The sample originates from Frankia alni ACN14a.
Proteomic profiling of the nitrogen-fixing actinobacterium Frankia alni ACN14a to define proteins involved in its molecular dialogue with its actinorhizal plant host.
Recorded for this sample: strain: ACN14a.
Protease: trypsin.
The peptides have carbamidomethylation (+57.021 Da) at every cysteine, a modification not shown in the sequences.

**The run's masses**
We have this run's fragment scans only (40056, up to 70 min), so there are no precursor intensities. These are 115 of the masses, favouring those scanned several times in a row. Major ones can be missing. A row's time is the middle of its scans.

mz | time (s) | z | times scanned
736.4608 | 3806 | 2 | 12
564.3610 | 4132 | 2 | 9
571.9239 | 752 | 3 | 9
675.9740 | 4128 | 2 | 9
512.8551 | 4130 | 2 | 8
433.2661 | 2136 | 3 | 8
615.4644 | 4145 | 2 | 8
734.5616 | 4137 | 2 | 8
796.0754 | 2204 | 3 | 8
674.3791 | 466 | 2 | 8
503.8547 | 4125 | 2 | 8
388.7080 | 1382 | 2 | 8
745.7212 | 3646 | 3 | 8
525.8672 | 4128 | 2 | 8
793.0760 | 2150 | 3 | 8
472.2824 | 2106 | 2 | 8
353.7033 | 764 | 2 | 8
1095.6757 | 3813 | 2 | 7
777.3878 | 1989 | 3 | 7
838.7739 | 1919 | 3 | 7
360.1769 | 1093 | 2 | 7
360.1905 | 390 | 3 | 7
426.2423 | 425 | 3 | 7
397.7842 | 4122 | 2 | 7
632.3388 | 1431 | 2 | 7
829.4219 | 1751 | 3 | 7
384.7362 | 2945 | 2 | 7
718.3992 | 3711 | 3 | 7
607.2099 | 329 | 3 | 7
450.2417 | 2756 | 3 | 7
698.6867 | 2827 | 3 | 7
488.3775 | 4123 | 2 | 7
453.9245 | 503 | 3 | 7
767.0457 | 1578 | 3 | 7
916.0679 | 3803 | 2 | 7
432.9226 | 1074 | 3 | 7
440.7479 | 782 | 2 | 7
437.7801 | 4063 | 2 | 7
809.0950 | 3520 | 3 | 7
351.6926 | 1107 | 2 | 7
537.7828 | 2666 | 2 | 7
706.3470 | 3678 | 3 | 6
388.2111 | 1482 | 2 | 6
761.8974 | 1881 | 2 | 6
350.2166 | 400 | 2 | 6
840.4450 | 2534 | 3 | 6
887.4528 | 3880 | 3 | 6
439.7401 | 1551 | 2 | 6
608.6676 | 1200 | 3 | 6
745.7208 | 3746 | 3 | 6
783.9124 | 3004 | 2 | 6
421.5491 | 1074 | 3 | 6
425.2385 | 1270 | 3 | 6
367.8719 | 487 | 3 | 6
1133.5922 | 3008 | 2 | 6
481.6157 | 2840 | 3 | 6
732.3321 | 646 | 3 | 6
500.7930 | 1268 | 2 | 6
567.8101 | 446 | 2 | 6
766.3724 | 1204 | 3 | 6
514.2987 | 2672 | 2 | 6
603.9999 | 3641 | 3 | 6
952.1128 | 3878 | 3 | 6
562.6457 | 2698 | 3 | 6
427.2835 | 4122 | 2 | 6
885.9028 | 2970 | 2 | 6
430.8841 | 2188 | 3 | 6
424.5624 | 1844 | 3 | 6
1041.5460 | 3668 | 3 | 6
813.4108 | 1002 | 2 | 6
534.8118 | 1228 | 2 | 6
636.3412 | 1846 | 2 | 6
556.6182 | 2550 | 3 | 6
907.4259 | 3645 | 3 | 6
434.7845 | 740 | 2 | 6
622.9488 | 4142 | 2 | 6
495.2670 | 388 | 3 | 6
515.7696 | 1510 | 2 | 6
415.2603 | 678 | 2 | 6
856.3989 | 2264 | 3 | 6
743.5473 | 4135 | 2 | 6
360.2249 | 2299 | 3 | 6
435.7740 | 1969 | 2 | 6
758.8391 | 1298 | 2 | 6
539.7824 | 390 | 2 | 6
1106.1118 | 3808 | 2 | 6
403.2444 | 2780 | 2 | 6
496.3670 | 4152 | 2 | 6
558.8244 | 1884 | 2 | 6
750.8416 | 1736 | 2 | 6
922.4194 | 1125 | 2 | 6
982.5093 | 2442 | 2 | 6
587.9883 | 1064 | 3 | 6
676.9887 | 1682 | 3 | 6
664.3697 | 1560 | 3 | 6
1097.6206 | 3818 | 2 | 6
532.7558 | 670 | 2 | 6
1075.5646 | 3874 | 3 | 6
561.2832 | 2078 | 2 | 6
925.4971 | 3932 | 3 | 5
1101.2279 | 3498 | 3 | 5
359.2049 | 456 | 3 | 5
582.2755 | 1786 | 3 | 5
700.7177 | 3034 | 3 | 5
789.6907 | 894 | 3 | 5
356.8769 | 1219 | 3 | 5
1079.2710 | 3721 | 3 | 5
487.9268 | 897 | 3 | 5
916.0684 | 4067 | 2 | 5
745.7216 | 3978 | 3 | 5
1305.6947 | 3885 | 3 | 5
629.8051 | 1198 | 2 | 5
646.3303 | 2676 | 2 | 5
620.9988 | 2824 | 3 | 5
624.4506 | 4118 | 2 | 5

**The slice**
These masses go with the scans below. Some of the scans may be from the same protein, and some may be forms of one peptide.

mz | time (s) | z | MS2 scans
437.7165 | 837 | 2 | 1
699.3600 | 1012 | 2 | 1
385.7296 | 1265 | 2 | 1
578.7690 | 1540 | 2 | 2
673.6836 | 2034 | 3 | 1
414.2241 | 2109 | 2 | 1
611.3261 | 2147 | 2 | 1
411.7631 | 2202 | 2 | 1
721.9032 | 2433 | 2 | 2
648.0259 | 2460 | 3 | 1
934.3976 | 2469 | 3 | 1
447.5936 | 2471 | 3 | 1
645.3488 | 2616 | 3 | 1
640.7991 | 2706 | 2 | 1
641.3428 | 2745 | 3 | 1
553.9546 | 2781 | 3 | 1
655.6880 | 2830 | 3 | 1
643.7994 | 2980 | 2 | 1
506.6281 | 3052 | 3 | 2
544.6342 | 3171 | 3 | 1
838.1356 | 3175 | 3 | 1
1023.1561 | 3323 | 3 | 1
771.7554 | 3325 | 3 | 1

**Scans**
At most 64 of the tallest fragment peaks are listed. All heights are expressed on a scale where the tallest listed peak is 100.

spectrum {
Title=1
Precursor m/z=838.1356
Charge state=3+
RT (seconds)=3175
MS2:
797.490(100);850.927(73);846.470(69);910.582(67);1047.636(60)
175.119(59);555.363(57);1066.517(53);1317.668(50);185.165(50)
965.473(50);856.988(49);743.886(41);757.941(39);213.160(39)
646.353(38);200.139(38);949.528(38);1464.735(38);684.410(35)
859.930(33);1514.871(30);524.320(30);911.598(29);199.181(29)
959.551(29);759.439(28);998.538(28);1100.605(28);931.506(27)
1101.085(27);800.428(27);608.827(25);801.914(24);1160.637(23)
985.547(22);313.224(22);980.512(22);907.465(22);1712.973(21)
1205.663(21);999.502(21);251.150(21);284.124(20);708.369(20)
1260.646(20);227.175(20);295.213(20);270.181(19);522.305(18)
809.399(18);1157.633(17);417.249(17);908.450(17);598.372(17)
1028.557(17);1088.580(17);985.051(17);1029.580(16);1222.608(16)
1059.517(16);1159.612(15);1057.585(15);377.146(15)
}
Fragment annotation:
- y1, 175.119
- y5, 555.363
- y6, 684.410
- y7, 797.490
- y8, 910.582
- y9, 1047.636
- y9^2+, 524.320
- y14, 1514.871
- y14^2+, 757.941
- y16, 1712.973
- y16^2+, 856.988
- y19^2+, 949.528
- y20^2+, 985.051
- y21^2+, 1028.557
- y23^2+, 1100.605
- b2, 200.139
- b3, 313.224
- b10, 800.428
- b12, 998.538
- b18^2+, 801.914
- b3-18, 295.213
- b12-18, 980.512
- b25-18^2+, 1160.637
- int IV-28, 185.165
- int IL-28, 199.181
- int IV, 213.160
- int IL, 227.175
- int LH, 251.150
- int PAD, 284.124
- y20^2+ isotope, 985.547
Sequence: AKLSGSAGGAPTPADALHILEPAIVR
Match probability: 99%
Protein: Lysine--tRNA ligase (lysS, Q0RPT6)

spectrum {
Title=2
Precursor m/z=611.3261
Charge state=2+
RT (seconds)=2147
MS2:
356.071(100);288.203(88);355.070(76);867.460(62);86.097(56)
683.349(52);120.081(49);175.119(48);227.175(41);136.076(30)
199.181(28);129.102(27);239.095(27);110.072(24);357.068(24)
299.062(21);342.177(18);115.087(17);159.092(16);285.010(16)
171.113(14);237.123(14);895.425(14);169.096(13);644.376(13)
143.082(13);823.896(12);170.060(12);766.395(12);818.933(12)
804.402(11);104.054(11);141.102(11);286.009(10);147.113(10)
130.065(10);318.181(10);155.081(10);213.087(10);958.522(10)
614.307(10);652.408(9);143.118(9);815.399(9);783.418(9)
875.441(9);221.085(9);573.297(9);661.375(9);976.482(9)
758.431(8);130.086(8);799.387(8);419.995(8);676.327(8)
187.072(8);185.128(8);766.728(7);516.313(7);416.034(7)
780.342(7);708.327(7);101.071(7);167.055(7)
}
Fragment annotation: none
Sequence: unidentified

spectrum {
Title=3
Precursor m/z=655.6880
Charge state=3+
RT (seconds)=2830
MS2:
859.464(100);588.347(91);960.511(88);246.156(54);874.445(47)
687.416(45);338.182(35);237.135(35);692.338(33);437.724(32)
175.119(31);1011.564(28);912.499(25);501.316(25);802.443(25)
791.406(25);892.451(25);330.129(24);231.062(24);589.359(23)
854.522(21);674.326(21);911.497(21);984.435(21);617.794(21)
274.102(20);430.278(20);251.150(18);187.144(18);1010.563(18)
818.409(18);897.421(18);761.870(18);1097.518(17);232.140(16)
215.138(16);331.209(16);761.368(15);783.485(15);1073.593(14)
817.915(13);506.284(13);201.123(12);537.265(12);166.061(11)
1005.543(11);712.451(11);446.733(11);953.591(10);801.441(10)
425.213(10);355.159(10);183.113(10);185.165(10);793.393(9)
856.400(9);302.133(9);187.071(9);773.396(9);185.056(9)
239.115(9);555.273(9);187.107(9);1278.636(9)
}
Fragment annotation:
- y1, 175.119
- y2, 232.140
- y3, 331.209
- y4, 430.278
- y5, 501.316
- y6, 588.347
- y7, 687.416
- y8, 802.443
- y9, 859.464
- y10, 960.511
- y11, 1073.593
- b2, 237.135
- b3, 338.182
- b7, 692.338
- b8, 791.406
- b9, 892.451
- b9^2+, 446.733
- b10, 1005.543
- b13, 1278.636
- b7-18, 674.326
- b8-18, 773.396
- b9-18, 874.445
- b9-18^2+, 437.724
- int VT-18, 183.113
- int GE, 187.071
- int VS, 187.107
- int TL-28, 187.144
- int VT, 201.123
- int TL, 215.138
- int HT, 239.115
- int TGD, 274.102
- int DVS, 302.133
- int PAGE, 355.159
Sequence: VHTPAGEVTLTGDVSAVVGR
Match probability: 99%
Protein: ABC transporter ATP-binding protein putative membrane protein (FRAAL1896, Q0RPI5)

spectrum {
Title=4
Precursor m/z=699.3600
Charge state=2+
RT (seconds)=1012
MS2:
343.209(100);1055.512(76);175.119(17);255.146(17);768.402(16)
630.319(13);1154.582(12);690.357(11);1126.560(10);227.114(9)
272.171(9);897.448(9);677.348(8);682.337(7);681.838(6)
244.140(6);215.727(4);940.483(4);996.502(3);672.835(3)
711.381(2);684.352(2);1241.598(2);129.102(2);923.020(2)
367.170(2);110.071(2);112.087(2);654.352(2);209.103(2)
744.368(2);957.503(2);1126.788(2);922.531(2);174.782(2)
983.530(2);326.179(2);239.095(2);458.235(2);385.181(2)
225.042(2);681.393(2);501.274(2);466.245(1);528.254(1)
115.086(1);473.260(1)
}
Fragment annotation:
- y1, 175.119
- y2, 272.171
- y3, 343.209
- y4, 458.235
- y6, 654.352
- y7, 711.381
- y8, 768.402
- y9, 897.448
- y10, 996.502
- y12, 1154.582
- b2, 244.140
- b5, 501.274
- b6, 630.319
- b8, 744.368
- b10, 940.483
- b11, 1055.512
- b11^2+, 528.254
- b12, 1126.560
- y2-17, 255.146
- y3-17, 326.179
- b2-17, 227.114
- b4-17, 385.181
- precursor-18^2+, 690.357
- imm. R-17, 112.087
Sequence: SRGTVEGGPVDAPR
Match probability: 99%
Protein: Lysine--tRNA ligase (lysS, Q0RPT6)

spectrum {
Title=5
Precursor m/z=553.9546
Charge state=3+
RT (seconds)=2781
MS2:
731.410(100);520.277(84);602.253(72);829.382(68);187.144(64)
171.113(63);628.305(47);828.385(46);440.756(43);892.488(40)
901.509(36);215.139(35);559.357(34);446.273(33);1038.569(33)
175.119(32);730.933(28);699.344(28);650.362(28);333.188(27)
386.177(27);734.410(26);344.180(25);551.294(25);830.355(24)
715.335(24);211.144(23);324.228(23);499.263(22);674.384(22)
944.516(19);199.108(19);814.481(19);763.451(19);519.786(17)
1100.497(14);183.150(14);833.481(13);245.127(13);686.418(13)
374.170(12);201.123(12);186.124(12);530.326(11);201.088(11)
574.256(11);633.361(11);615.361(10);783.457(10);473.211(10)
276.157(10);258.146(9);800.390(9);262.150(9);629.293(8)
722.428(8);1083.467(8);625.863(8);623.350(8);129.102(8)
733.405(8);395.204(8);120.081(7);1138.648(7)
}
Fragment annotation:
- y1, 175.119
- y2, 262.150
- y3, 333.188
- y4, 446.273
- y5, 559.357
- y6, 674.384
- y7, 731.410
- y9, 944.516
- b4, 473.211
- b5, 602.253
- b6, 715.335
- b7, 829.382
- b10, 1100.497
- y2-17, 245.127
- b10-17, 1083.467
- a5, 574.256
- int RDN, 386.177
Sequence: SRDNEINVGDLLASR isolated at M+1
Match probability: 99%
Protein: ABC transporter ATP-binding protein putative membrane protein (FRAAL1896, Q0RPI5)

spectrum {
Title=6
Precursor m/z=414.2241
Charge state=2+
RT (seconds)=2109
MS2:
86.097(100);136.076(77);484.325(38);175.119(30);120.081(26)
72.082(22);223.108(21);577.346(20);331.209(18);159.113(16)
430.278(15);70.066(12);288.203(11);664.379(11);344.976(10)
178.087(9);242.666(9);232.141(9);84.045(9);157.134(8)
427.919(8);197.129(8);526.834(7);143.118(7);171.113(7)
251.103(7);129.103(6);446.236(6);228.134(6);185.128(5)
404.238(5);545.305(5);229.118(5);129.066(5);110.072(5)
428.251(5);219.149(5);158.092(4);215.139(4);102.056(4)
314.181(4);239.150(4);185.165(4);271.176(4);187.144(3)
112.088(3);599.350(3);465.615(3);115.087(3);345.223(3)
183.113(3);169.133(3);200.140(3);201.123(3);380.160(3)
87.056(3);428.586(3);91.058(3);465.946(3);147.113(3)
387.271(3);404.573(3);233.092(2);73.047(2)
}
Fragment annotation:
- y1, 175.119
- y3, 331.209
- y4, 430.278
- y5, 577.346
- y6, 664.379
- b2, 251.103
- y1-17, 158.092
- y3-17, 314.181
- b2-18, 233.092
- b3-18, 380.160
- a2, 223.108
- imm. V, 72.082
- imm. R-17, 112.088
- imm. F, 120.081
- imm. Y, 136.076
Sequence: YSFVGVR
Match probability: 99%
Protein: Lysine--tRNA ligase (lysS, Q0RPT6)

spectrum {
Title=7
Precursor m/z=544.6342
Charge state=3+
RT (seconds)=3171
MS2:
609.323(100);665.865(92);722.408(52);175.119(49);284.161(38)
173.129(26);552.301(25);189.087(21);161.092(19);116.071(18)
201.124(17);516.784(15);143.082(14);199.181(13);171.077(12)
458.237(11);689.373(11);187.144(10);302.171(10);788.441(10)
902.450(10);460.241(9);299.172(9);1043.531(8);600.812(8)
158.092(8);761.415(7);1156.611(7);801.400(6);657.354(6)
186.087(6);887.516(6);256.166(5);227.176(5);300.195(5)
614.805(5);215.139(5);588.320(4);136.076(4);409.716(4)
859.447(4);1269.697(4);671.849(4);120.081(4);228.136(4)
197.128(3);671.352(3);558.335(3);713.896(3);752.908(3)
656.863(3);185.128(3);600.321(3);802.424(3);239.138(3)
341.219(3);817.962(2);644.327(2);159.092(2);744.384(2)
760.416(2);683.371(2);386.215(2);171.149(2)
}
Fragment annotation:
- y1, 175.119
- y4, 458.237
- y7^2+, 409.716
- y8^2+, 460.241
- y9^2+, 516.784
- y10^2+, 552.301
- y11^2+, 609.323
- y12^2+, 665.865
- y13^2+, 722.408
- b2, 189.087
- b3, 302.171
- y1-17, 158.092
- y6-17, 744.384
- y7-17, 801.400
- y8-17, 902.450
- y11-18^2+, 600.321
- y11-17^2+, 600.812
- y12-18^2+, 656.863
- y12-17^2+, 657.354
- y13-17^2+, 713.896
- b2-18, 171.077
- b3-18, 284.161
- a2, 161.092
- int AL, 185.128
- int NA, 186.087
- int TL-28, 187.144
- int TL-18, 197.128
- int LL-28, 199.181
- int TL, 215.139
- int LL, 227.176
- int LN, 228.136
- int LNA, 299.172
- int LLN, 341.219
- imm. F, 120.081
Sequence: STLLNALTGFRPADR
Match probability: 99%
Protein: ABC transporter ATP-binding protein putative membrane protein (FRAAL1896, Q0RPI5)

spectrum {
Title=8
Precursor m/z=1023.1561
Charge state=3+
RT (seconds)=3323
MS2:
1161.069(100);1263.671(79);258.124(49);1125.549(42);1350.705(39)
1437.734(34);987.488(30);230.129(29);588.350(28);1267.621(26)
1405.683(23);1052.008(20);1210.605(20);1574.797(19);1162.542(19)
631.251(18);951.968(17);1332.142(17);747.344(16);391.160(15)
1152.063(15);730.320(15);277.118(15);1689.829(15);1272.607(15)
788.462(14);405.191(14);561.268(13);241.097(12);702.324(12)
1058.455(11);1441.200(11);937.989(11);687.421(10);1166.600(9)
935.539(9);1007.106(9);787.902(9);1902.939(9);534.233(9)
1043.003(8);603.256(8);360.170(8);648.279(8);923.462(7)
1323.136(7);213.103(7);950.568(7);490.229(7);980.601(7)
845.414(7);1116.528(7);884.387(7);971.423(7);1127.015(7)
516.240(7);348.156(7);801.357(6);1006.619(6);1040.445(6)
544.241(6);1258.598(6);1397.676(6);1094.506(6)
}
Fragment annotation:
- y6, 588.350
- y7, 687.421
- y8, 788.462
- y9, 935.539
- y12, 1166.600
- y13, 1263.671
- y14, 1350.705
- y15, 1437.734
- y16, 1574.797
- y16^2+, 787.902
- y17, 1689.829
- y17^2+, 845.414
- y19^2+, 923.462
- y20, 1902.939
- y20^2+, 951.968
- y21^2+, 987.488
- y22^2+, 1052.008
- y23^2+, 1125.549
- y24^2+, 1161.069
- y25^2+, 1210.605
- y26^2+, 1267.621
- y27^2+, 1332.142
- y28^2+, 1405.683
- y29^2+, 1441.200
- b2, 258.124
- b3, 405.191
- b4, 534.233
- b5, 648.279
- b6, 747.344
- b9, 1094.506
- y22-18^2+, 1043.003
- y23-18^2+, 1116.528
- y24-18^2+, 1152.063
- y26-18^2+, 1258.598
- y27-18^2+, 1323.136
- b5-17, 631.251
- b6-17, 730.320
- b7-17, 801.357
- b19-17^2+, 971.423
- b21-17^2+, 1058.455
- a2, 230.129
- int FE, 277.118
- int AFE, 348.156
- int FEN, 391.160
- int FENV, 490.229
Sequence: WAFENVAFEAGGVDHSSPGSSFTVGGSIVR
Match probability: 99%
Protein: Lysine--tRNA ligase (lysS, Q0RPT6)

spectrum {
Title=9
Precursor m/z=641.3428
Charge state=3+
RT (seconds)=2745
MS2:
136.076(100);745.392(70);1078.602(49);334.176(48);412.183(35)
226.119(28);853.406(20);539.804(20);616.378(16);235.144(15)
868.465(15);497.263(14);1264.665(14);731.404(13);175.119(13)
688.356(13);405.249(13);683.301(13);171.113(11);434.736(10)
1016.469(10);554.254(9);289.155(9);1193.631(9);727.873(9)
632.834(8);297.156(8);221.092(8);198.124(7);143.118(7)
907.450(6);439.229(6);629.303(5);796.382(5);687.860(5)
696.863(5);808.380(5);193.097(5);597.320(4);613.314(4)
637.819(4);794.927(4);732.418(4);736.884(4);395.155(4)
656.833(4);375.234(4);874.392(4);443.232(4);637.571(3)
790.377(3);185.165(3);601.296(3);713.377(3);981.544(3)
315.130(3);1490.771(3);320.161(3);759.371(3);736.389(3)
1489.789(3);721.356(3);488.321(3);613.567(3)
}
Fragment annotation:
- y1, 175.119
- y3, 375.234
- y4, 488.321
- y5, 616.378
- y6, 731.404
- y7, 868.465
- y7^2+, 434.736
- y8, 981.544
- y9, 1078.602
- y9^2+, 539.804
- y10, 1193.631
- y10^2+, 597.320
- y11, 1264.665
- y11^2+, 632.834
- y12^2+, 696.863
- y13, 1489.789
- y13^2+, 745.392
- y14^2+, 794.927
- b2, 171.113
- b3, 334.176
- y12-18^2+, 687.860
- y12-17^2+, 688.356
- y13-18^2+, 736.389
- y13-17^2+, 736.884
- a2, 143.118
- int GY-28, 193.097
- int PQ-28, 198.124
- int GY, 221.092
- int PQ, 226.119
- int PQA, 297.156
- int QAD, 315.130
- int GYV, 320.161
- int PQAD, 412.183
- imm. Y, 136.076
Sequence: IGYVPQADPLHDQLTVR
Match probability: 99%
Protein: ABC transporter ATP-binding protein putative membrane protein (FRAAL1896, Q0RPI5)

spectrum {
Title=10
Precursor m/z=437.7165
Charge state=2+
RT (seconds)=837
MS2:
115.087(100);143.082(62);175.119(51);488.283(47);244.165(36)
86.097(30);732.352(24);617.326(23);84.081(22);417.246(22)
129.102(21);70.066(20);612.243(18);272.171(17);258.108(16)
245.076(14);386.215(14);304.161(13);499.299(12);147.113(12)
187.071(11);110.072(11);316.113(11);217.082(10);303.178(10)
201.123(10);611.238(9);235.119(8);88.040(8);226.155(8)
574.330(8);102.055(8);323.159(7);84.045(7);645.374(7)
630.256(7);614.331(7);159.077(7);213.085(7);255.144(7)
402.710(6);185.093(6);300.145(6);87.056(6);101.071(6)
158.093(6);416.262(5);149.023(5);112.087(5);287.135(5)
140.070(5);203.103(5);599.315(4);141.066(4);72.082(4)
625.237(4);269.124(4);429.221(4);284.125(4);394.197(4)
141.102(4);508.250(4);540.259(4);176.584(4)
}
Fragment annotation:
- y1, 175.119
- y2, 304.161
- y3, 417.246
- y4, 488.283
- y5, 617.326
- y6, 732.352
- b2, 143.082
- b3, 258.108
- y1-17, 158.093
- y2-17, 287.135
- y5-18, 599.315
- a2, 115.087
- int AD-28, 159.077
- int AD, 187.071
- int DE-28, 217.082
- int DE, 245.076
- int ADE, 316.113
- imm. E-18, 84.045
- imm. L/I, 86.097
- imm. D, 88.040
- imm. E, 102.055
- imm. R-17, 112.087
Sequence: AADEAIER
Match probability: 99%
Protein: Lysine--tRNA ligase (lysS, Q0RPT6)

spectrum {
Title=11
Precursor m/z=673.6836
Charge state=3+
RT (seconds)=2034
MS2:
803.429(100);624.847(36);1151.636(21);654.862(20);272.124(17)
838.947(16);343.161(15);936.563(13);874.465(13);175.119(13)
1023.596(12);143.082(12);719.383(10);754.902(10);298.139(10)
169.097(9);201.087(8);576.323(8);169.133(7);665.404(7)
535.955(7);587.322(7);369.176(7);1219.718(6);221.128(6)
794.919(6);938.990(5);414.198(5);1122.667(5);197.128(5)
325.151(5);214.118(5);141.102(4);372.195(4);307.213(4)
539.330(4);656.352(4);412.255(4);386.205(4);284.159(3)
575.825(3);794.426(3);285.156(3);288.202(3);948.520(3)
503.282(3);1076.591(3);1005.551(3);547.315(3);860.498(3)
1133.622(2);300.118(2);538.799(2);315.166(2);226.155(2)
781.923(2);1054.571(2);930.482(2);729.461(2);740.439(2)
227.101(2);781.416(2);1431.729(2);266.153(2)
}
Fragment annotation:
- y1, 175.119
- y2, 288.202
- y5, 539.330
- y10^2+, 547.315
- y11^2+, 575.825
- y13^2+, 654.862
- y14^2+, 719.383
- y15^2+, 754.902
- y16^2+, 803.429
- y17^2+, 838.947
- y18^2+, 874.465
- y19^2+, 938.990
- b2, 143.082
- b3, 272.124
- b4, 343.161
- b5, 414.198
- y10-17, 1076.591
- y10-17^2+, 538.799
- y11-17, 1133.622
- y16-18^2+, 794.426
- y16-17^2+, 794.919
- y19-17^2+, 930.482
- b4-18, 325.151
- a4, 315.166
- a5, 386.205
- int AP-28, 141.102
- int AP, 169.097
- int AE, 201.087
- int PAE, 298.139
- int EAAP, 369.176
Sequence: AAEAAPAEGTGPPGFRPGPIR
Match probability: 99%
Protein: ABC transporter ATP-binding protein putative membrane protein (FRAAL1896, Q0RPI5)

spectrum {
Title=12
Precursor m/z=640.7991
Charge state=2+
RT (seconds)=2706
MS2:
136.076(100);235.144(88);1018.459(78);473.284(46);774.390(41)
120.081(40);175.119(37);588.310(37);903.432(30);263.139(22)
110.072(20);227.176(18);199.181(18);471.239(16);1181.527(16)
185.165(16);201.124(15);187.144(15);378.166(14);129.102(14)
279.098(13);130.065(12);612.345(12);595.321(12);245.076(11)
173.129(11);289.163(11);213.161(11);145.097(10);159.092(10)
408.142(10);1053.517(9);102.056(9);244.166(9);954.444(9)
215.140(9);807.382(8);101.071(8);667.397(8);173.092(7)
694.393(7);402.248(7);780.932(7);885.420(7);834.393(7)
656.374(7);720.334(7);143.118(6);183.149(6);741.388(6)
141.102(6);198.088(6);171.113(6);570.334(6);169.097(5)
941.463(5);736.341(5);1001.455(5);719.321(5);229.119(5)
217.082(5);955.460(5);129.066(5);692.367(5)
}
Fragment annotation:
- y1, 175.119
- y2, 289.163
- y3, 402.248
- y4, 473.284
- y5, 588.310
- y6, 774.390
- y7, 903.432
- y8, 1018.459
- y9, 1181.527
- b2, 263.139
- b3, 378.166
- y7-18, 885.420
- a2, 235.144
- int DE-28, 217.082
- int DE, 245.076
- int YD, 279.098
- int YDE, 408.142
- imm. E, 102.056
- imm. Y, 136.076
- imm. W, 159.092
Sequence: VYDEWDALNR
Match probability: 99%
Protein: Lysine--tRNA ligase (lysS, Q0RPT6)

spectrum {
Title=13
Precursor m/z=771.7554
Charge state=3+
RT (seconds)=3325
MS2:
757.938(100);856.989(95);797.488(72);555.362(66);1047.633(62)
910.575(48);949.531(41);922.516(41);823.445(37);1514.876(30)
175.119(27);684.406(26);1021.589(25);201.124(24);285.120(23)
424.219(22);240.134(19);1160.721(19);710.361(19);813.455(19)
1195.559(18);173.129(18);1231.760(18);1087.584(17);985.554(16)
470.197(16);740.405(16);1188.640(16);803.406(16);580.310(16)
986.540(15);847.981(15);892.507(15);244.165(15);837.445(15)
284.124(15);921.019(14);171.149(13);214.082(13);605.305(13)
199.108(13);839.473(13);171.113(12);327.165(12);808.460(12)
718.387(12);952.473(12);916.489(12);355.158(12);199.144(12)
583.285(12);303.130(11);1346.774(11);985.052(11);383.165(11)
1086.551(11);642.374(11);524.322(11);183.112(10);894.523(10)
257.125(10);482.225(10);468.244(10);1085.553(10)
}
Relative to scan 1, the neutral mass is about 199.14 Da lighter. Recurring here: scan 1's y8, y9, y9^2+, y14, y14^2+, y16^2+, y19^2+ and y20^2+.
Fragment annotation:
- y1, 175.119
- y5, 555.362
- y6, 684.406
- y7, 797.488
- y8, 910.575
- y9, 1047.633
- y9^2+, 524.322
- y10, 1160.721
- y11, 1231.760
- y12, 1346.774
- y14, 1514.876
- y14^2+, 757.938
- y15^2+, 808.460
- y16^2+, 856.989
- y17^2+, 892.507
- y18^2+, 921.019
- y19^2+, 949.531
- y20^2+, 985.052
- b2, 201.124
- y16-18^2+, 847.981
- b2-18, 183.112
- b3-18, 240.134
- b4-18, 327.165
- b8-18, 583.285
- a2, 173.129
- int PT-28, 171.113
- int PT, 199.108
- int AGGA, 257.125
- int PAD, 284.124
- int SGSA, 303.130
- int PADAL, 468.244
- int PTPAD, 482.225
- int PADALH, 605.305
- y20^2+ isotope, 985.554
Sequence: LSGSAGGAPTPADALHILEPAIVR
Match probability: 99%
Protein: Lysine--tRNA ligase (lysS, Q0RPT6)

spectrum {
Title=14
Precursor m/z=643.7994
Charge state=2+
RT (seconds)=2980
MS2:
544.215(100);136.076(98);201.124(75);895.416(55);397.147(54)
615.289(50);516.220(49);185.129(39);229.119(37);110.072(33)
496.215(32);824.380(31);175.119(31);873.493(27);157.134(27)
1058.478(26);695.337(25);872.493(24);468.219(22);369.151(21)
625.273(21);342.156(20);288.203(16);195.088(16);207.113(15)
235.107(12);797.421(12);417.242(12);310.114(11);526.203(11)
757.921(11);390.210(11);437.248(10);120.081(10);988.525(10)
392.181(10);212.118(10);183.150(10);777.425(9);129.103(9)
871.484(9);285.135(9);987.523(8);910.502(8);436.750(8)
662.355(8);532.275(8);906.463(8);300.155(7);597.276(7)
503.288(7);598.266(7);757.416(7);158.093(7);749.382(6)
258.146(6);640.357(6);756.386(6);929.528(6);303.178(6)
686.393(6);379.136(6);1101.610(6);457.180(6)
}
Fragment annotation:
- y1, 175.119
- y2, 288.203
- y3, 417.242
- y4, 532.275
- y5, 695.337
- y6, 824.380
- y7, 895.416
- y8, 1058.478
- b2, 229.119
- b3, 392.181
- y1-17, 158.093
- a2, 201.124
- imm. Y, 136.076
Sequence: DLYAEYDELR
Match probability: 99%
Protein: ABC transporter ATP-binding protein putative membrane protein (FRAAL1896, Q0RPI5)

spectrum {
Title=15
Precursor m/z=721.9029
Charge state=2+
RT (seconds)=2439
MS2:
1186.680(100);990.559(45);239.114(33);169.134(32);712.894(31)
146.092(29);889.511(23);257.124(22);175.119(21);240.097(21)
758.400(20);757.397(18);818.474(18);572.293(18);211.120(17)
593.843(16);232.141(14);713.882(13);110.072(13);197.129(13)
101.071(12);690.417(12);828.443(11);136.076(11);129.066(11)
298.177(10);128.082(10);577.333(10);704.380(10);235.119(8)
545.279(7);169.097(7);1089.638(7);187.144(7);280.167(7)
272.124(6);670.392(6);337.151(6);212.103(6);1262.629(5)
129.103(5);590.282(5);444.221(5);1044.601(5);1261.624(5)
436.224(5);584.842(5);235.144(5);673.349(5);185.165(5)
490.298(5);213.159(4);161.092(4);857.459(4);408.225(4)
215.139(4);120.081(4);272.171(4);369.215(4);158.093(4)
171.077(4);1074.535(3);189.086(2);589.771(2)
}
Fragment annotation:
- y1, 175.119
- y4, 490.298
- y5, 577.333
- y6, 690.417
- y7, 818.474
- y8, 889.511
- y9, 990.559
- y11, 1186.680
- y11^2+, 593.843
- b2, 257.124
- y1-17, 158.093
- y11-18^2+, 584.842
- b2-18, 239.114
- b2-17, 240.097
- b3-17, 337.151
- b4-17, 436.224
- a1, 101.071
- precursor-18^2+, 712.894
- int ST-28, 161.092
- int PV-28, 169.134
- int ST-18, 171.077
- int TL-28, 187.144
- int ST, 189.086
- int PV, 197.129
- int TL, 215.139
- int PVT-18, 280.167
- int PVT, 298.177
- int PVTA, 369.215
Sequence: QQPVTAQLSTLTR
Match probability: 99%
Protein: ABC transporter ATP-binding protein putative membrane protein (FRAAL1896, Q0RPI5)

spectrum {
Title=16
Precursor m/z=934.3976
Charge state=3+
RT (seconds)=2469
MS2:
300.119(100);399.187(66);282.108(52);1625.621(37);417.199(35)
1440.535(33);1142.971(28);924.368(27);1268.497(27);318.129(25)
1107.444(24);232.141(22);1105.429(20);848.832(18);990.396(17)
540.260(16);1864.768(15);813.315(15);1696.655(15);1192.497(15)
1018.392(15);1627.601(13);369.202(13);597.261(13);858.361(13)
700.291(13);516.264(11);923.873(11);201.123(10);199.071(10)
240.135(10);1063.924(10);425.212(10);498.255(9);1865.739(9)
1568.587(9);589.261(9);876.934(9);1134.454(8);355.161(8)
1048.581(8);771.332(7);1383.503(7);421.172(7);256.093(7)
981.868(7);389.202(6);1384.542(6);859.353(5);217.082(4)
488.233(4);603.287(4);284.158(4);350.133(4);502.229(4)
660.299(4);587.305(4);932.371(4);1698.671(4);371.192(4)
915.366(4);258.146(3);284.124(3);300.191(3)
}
Fragment annotation:
- y2, 232.141
- y3, 369.202
- y5, 540.260
- y6, 700.291
- y7, 771.332
- y8, 858.361
- y9, 1018.392
- y10, 1105.429
- y11, 1268.497
- y12, 1383.503
- y13, 1440.535
- y14, 1568.587
- y15, 1625.621
- y15^2+, 813.315
- y16, 1696.655
- y16^2+, 848.832
- y18, 1864.768
- y19^2+, 990.396
- y20^2+, 1063.924
- y21^2+, 1107.444
- y22^2+, 1142.971
- y23^2+, 1192.497
- b2, 217.082
- b3, 318.129
- b4, 417.199
- b5, 516.264
- b6, 587.305
- y8-17^2+, 421.172
- y18-18^2+, 923.873
- y18-17^2+, 924.368
- y19-17^2+, 981.868
- y22-17^2+, 1134.454
- b2-18, 199.071
- b3-18, 300.119
- b4-18, 399.187
- b5-18, 498.255
- a4, 389.202
- int TV, 201.123
- int PAA, 240.135
- int VAS, 258.146
- int DPA, 284.124
- int TVV, 300.191
- int SFD, 350.133
- int DPAA, 355.161
- int PAAGQ, 425.212
Sequence: DTTVVASFDPAAGQGDYSCSACGNHGR isolated at M+1
Match probability: 99%
Protein: Lysine--tRNA ligase (lysS, Q0RPT6)

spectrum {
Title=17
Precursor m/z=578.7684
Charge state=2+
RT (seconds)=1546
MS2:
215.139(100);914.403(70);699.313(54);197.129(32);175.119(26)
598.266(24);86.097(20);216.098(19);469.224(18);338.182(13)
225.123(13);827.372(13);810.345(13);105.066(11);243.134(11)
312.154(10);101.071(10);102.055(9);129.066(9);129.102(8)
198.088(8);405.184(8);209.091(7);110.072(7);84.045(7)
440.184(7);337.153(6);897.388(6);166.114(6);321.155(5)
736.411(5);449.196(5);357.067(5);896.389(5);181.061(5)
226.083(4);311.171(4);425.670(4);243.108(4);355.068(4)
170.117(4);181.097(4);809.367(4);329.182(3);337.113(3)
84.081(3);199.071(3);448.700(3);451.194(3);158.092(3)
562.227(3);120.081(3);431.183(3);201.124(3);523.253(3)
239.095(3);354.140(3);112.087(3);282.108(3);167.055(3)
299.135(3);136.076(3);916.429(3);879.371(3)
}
Fragment annotation:
- y1, 175.119
- y2, 338.182
- y3, 469.224
- y4, 598.266
- y5, 699.313
- y6, 827.372
- y7, 914.403
- b2, 243.134
- y1-17, 158.092
- y2-17, 321.155
- y6-18, 809.367
- y6-17, 810.345
- y6-18^2+, 405.184
- y7-18, 896.389
- y7-18^2+, 448.700
- y7-17^2+, 449.196
- b2-18, 225.123
- b3-18, 312.154
- a1, 102.055
- a2, 215.139
- int SQ-18, 198.088
- int IS, 201.124
- int SQ, 216.098
- int ISQ-18, 311.171
- int ISQ, 329.182
- imm. E-18, 84.045
- imm. L/I, 86.097
- imm. Q, 101.071
- imm. R-17, 112.087
- imm. Y, 136.076
Sequence: EISQTEMYR
Match probability: 99%
Protein: Lysine--tRNA ligase (lysS, Q0RPT6)

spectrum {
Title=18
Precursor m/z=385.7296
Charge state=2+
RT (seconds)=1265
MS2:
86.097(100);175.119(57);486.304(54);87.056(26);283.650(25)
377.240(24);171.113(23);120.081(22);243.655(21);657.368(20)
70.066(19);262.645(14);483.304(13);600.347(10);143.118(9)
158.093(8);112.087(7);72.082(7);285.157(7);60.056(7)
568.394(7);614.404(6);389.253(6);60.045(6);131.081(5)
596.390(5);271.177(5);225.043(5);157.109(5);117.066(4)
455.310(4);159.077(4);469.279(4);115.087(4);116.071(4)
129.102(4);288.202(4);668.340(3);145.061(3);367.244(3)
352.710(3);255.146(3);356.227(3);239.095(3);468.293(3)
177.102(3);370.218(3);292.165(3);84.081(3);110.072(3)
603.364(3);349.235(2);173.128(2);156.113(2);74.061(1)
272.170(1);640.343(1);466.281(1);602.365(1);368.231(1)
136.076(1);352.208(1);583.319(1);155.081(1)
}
Fragment annotation:
- y1, 175.119
- y2, 288.202
- y3, 389.253
- y4, 486.304
- y4^2+, 243.655
- y5, 600.347
- y6, 657.368
- b2, 171.113
- b3, 285.157
- y1-18, 157.109
- y1-17, 158.093
- y2-17, 271.177
- y4-18, 468.293
- y4-17, 469.279
- y5-17, 583.319
- y5-17^2+, 292.165
- y6-17, 640.343
- a2, 143.118
- imm. P, 70.066
- imm. T, 74.061
- imm. L/I, 86.097
- imm. N, 87.056
- imm. R-17, 112.087
Sequence: LGNPTLR
Match probability: 99%
Protein: ABC transporter ATP-binding protein putative membrane protein (FRAAL1896, Q0RPI5)

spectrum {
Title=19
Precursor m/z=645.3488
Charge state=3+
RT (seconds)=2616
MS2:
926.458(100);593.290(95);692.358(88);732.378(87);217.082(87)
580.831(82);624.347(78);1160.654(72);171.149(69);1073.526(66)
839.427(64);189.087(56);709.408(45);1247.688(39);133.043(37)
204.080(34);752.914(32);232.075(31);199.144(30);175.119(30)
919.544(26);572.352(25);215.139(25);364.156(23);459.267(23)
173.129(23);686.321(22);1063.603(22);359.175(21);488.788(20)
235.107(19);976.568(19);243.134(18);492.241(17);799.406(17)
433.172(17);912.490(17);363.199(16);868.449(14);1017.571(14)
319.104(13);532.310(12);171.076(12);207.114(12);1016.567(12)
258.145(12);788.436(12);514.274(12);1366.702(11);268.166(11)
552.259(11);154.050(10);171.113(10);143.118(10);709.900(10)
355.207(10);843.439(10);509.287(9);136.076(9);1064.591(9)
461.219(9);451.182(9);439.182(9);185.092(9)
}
Fragment annotation:
- y1, 175.119
- y4, 459.267
- y5, 572.352
- y6, 709.408
- y6^2+, 355.207
- y8, 919.544
- y9, 976.568
- y9^2+, 488.788
- y10, 1063.603
- y10^2+, 532.310
- y11, 1160.654
- y11^2+, 580.831
- y12, 1247.688
- y12^2+, 624.347
- y15^2+, 752.914
- y16^2+, 788.436
- y17^2+, 868.449
- b2, 199.144
- b3, 359.175
- a2, 171.149
- int SGI, 258.145
- int GPI, 268.166
- imm. C(cam), 133.043
Sequence: VVCASGISPSGPIHLGNLR
Match probability: 99%
Protein: Lysine--tRNA ligase (lysS, Q0RPT6)

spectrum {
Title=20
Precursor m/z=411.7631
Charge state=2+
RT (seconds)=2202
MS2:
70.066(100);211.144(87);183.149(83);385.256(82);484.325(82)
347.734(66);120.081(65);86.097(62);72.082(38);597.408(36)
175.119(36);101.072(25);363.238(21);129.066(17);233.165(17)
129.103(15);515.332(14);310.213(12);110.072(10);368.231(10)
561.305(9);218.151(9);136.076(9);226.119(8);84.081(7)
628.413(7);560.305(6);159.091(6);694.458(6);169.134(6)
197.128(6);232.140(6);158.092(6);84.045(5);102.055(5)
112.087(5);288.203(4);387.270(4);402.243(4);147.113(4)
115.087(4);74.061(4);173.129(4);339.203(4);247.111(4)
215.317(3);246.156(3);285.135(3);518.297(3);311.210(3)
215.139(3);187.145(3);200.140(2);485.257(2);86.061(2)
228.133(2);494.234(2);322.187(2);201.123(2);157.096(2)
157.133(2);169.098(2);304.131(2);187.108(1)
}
Fragment annotation:
- y1, 175.119
- y2, 288.203
- y3, 385.256
- y4, 484.325
- y5, 597.408
- y6, 694.458
- y6^2+, 347.734
- b2, 129.066
- b3, 226.119
- b4, 339.203
- y1-17, 158.092
- y3-17, 368.231
- a2, 101.072
- a4, 311.210
- int AP, 169.098
- int VP-28, 169.134
- int PL-28, 183.149
- int VP, 197.128
- int PL, 211.144
- int PLV, 310.213
- imm. P, 70.066
- imm. V, 72.082
- imm. L/I, 86.097
- imm. R-17, 112.087
Sequence: GAPLVPLR
Match probability: 99%
Protein: PNPLA domain-containing protein (FRAAL0742, Q0RSP5)

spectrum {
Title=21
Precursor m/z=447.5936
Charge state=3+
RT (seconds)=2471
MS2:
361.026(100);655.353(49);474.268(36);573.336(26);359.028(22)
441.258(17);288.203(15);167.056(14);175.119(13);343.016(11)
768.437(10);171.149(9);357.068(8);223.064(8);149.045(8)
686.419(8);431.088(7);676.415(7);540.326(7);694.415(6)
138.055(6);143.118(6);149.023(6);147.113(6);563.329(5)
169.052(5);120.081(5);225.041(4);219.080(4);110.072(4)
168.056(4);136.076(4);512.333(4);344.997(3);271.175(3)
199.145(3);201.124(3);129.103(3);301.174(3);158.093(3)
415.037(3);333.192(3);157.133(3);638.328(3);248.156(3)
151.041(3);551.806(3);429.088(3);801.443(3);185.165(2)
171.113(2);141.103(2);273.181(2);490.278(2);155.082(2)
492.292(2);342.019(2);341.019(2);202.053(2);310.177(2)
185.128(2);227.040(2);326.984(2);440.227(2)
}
Fragment annotation:
- y1, 175.119
- y2, 288.203
- y4, 474.268
- y5, 573.336
- y6, 686.419
- y7, 801.443
- b4, 441.258
- b5, 540.326
- b6, 655.353
- b7, 768.437
- y1-17, 158.093
- y2-17, 271.175
- b6-17, 638.328
- a5, 512.333
Sequence: RLGNVDIVGELR
Match probability: 99%
Protein: ABC transporter ATP-binding protein putative membrane protein (FRAAL1896, Q0RPI5)

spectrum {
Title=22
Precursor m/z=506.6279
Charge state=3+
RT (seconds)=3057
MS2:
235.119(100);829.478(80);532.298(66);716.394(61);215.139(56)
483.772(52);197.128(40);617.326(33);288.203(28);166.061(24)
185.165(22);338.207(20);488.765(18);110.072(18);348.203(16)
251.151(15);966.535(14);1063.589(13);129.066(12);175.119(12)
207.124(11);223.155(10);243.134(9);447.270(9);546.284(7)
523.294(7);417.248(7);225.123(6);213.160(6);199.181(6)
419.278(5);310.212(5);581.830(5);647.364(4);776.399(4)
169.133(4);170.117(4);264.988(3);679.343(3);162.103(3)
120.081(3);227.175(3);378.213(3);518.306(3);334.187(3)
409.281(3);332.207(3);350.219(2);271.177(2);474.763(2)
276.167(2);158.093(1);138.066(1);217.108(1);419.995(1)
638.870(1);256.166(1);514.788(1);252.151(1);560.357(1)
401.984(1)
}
Fragment annotation:
- y1, 175.119
- y2, 288.203
- y3, 417.248
- y4, 546.284
- y5, 617.326
- y6, 716.394
- y7, 829.478
- y8, 966.535
- y8^2+, 483.772
- y9, 1063.589
- y9^2+, 532.298
- y10^2+, 581.830
- b2, 243.134
- y1-17, 158.093
- y2-17, 271.177
- y8-18^2+, 474.763
- y9-18^2+, 523.294
- b2-18, 225.123
- b3-18, 338.207
- a2, 215.139
- int VP-28, 169.133
- int LV-28, 185.165
- int VP, 197.128
- int IL-28, 199.181
- int PH-28, 207.124
- int LV, 213.160
- int HL-28, 223.155
- int IL, 227.175
- int PH, 235.119
- int HL, 251.151
- int LVP, 310.212
- int VPH, 334.187
- int PHL, 348.203
- int HLV, 350.219
- int LVPH, 447.270
- int PHLVA, 518.306
- imm. H, 110.072
Sequence: EILVPHLVAEEIR
Match probability: 99%
Protein: Lysine--tRNA ligase (lysS, Q0RPT6)

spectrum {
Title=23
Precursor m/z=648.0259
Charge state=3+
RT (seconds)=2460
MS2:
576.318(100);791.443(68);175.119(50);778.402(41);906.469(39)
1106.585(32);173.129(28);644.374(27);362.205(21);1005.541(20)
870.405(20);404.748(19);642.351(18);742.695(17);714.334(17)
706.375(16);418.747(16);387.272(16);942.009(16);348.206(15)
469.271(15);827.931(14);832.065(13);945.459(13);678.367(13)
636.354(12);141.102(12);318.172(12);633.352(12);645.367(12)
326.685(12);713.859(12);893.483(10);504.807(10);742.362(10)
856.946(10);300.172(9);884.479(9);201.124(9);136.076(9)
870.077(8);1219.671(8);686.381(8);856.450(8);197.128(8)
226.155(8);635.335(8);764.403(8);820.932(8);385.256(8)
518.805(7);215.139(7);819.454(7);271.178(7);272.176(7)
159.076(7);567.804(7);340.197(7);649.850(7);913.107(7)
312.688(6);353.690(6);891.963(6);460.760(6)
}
Fragment annotation:
- y1, 175.119
- y3, 387.272
- y6, 644.374
- y7, 791.443
- y8, 906.469
- y9, 1005.541
- y10, 1106.585
- y11, 1219.671
- y16^2+, 893.483
- b5^2+, 326.685
- b6^2+, 362.205
- b7^2+, 418.747
- b8^2+, 469.271
- b9^2+, 518.805
- b10^2+, 576.318
- b11^2+, 649.850
- b12^2+, 678.367
- b14^2+, 778.402
- b15^2+, 827.931
- b16^2+, 884.479
- y2-17, 271.178
- b5-17, 635.335
- b5-17^2+, 318.172
- b6-17, 706.375
- b6-17^2+, 353.690
- b7-17, 819.454
- b8-17^2+, 460.760
- b10-17^2+, 567.804
- precursor-17^3+, 642.351
- int TV-28, 173.129
- int IT-18, 197.128
- int TV, 201.124
- int IT, 215.139
Sequence: RRPNQAITVDFGAEVLR
Match probability: 99%
Protein: Lysine--tRNA ligase (lysS, Q0RPT6)

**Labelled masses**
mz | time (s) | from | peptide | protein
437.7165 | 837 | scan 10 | AADEAIER | lysS
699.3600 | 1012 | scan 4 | SRGTVEGGPVDAPR | lysS
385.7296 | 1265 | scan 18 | LGNPTLR | ABC transporter ATP-binding protein putative membrane protein (Q0RPI5)
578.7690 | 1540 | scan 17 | EISQTEMYR | lysS
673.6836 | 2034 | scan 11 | AAEAAPAEGTGPPGFRPGPIR | ABC transporter ATP-binding protein putative membrane protein (Q0RPI5)
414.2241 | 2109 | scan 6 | YSFVGVR | lysS
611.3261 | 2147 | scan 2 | unassigned | -
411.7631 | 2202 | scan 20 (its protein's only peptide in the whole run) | GAPLVPLR | PNPLA domain-containing protein (Q0RSP5) (rests on one peptide)
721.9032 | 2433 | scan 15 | QQPVTAQLSTLTR | ABC transporter ATP-binding protein putative membrane protein (Q0RPI5)
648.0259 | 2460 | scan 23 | RRPNQAITVDFGAEVLR | lysS
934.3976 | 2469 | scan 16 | DTTVVASFDPAAGQGDYSCSACGNHGR isolated at M+1 | lysS
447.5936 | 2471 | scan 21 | RLGNVDIVGELR | ABC transporter ATP-binding protein putative membrane protein (Q0RPI5)
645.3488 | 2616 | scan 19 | VVCASGISPSGPIHLGNLR | lysS
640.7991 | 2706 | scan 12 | VYDEWDALNR | lysS
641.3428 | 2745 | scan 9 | IGYVPQADPLHDQLTVR | ABC transporter ATP-binding protein putative membrane protein (Q0RPI5)
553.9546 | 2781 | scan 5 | SRDNEINVGDLLASR isolated at M+1 | ABC transporter ATP-binding protein putative membrane protein (Q0RPI5)
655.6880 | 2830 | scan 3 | VHTPAGEVTLTGDVSAVVGR | ABC transporter ATP-binding protein putative membrane protein (Q0RPI5)
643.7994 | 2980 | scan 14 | DLYAEYDELR | ABC transporter ATP-binding protein putative membrane protein (Q0RPI5)
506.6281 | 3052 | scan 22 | EILVPHLVAEEIR | lysS
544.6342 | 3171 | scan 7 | STLLNALTGFRPADR | ABC transporter ATP-binding protein putative membrane protein (Q0RPI5)
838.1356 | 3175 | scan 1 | AKLSGSAGGAPTPADALHILEPAIVR | lysS
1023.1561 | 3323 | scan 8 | WAFENVAFEAGGVDHSSPGSSFTVGGSIVR | lysS
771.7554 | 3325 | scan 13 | LSGSAGGAPTPADALHILEPAIVR | lysS

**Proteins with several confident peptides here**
- Scans 1, 4, 6, 8, 10, 12, 13, 16, 17, 19, 22 and 23: 12 peptides of Lysine--tRNA ligase (lysS, Q0RPT6). These scans cover residues 11-18, 28-59, 130-138, 258-284, 305-334, 347-353, 356-381, 387-413 and 431-444 of its 625 residues.
- Scans 3, 5, 7, 9, 11, 14, 15, 18 and 21: 9 peptides of ABC transporter ATP-binding protein putative membrane protein (FRAAL1896, Q0RPI5). These scans cover residues 10-29, 72-83, 220-234, 339-353, 362-371, 374-390, 588-600, 815-821 and 868-888 of its 902 residues.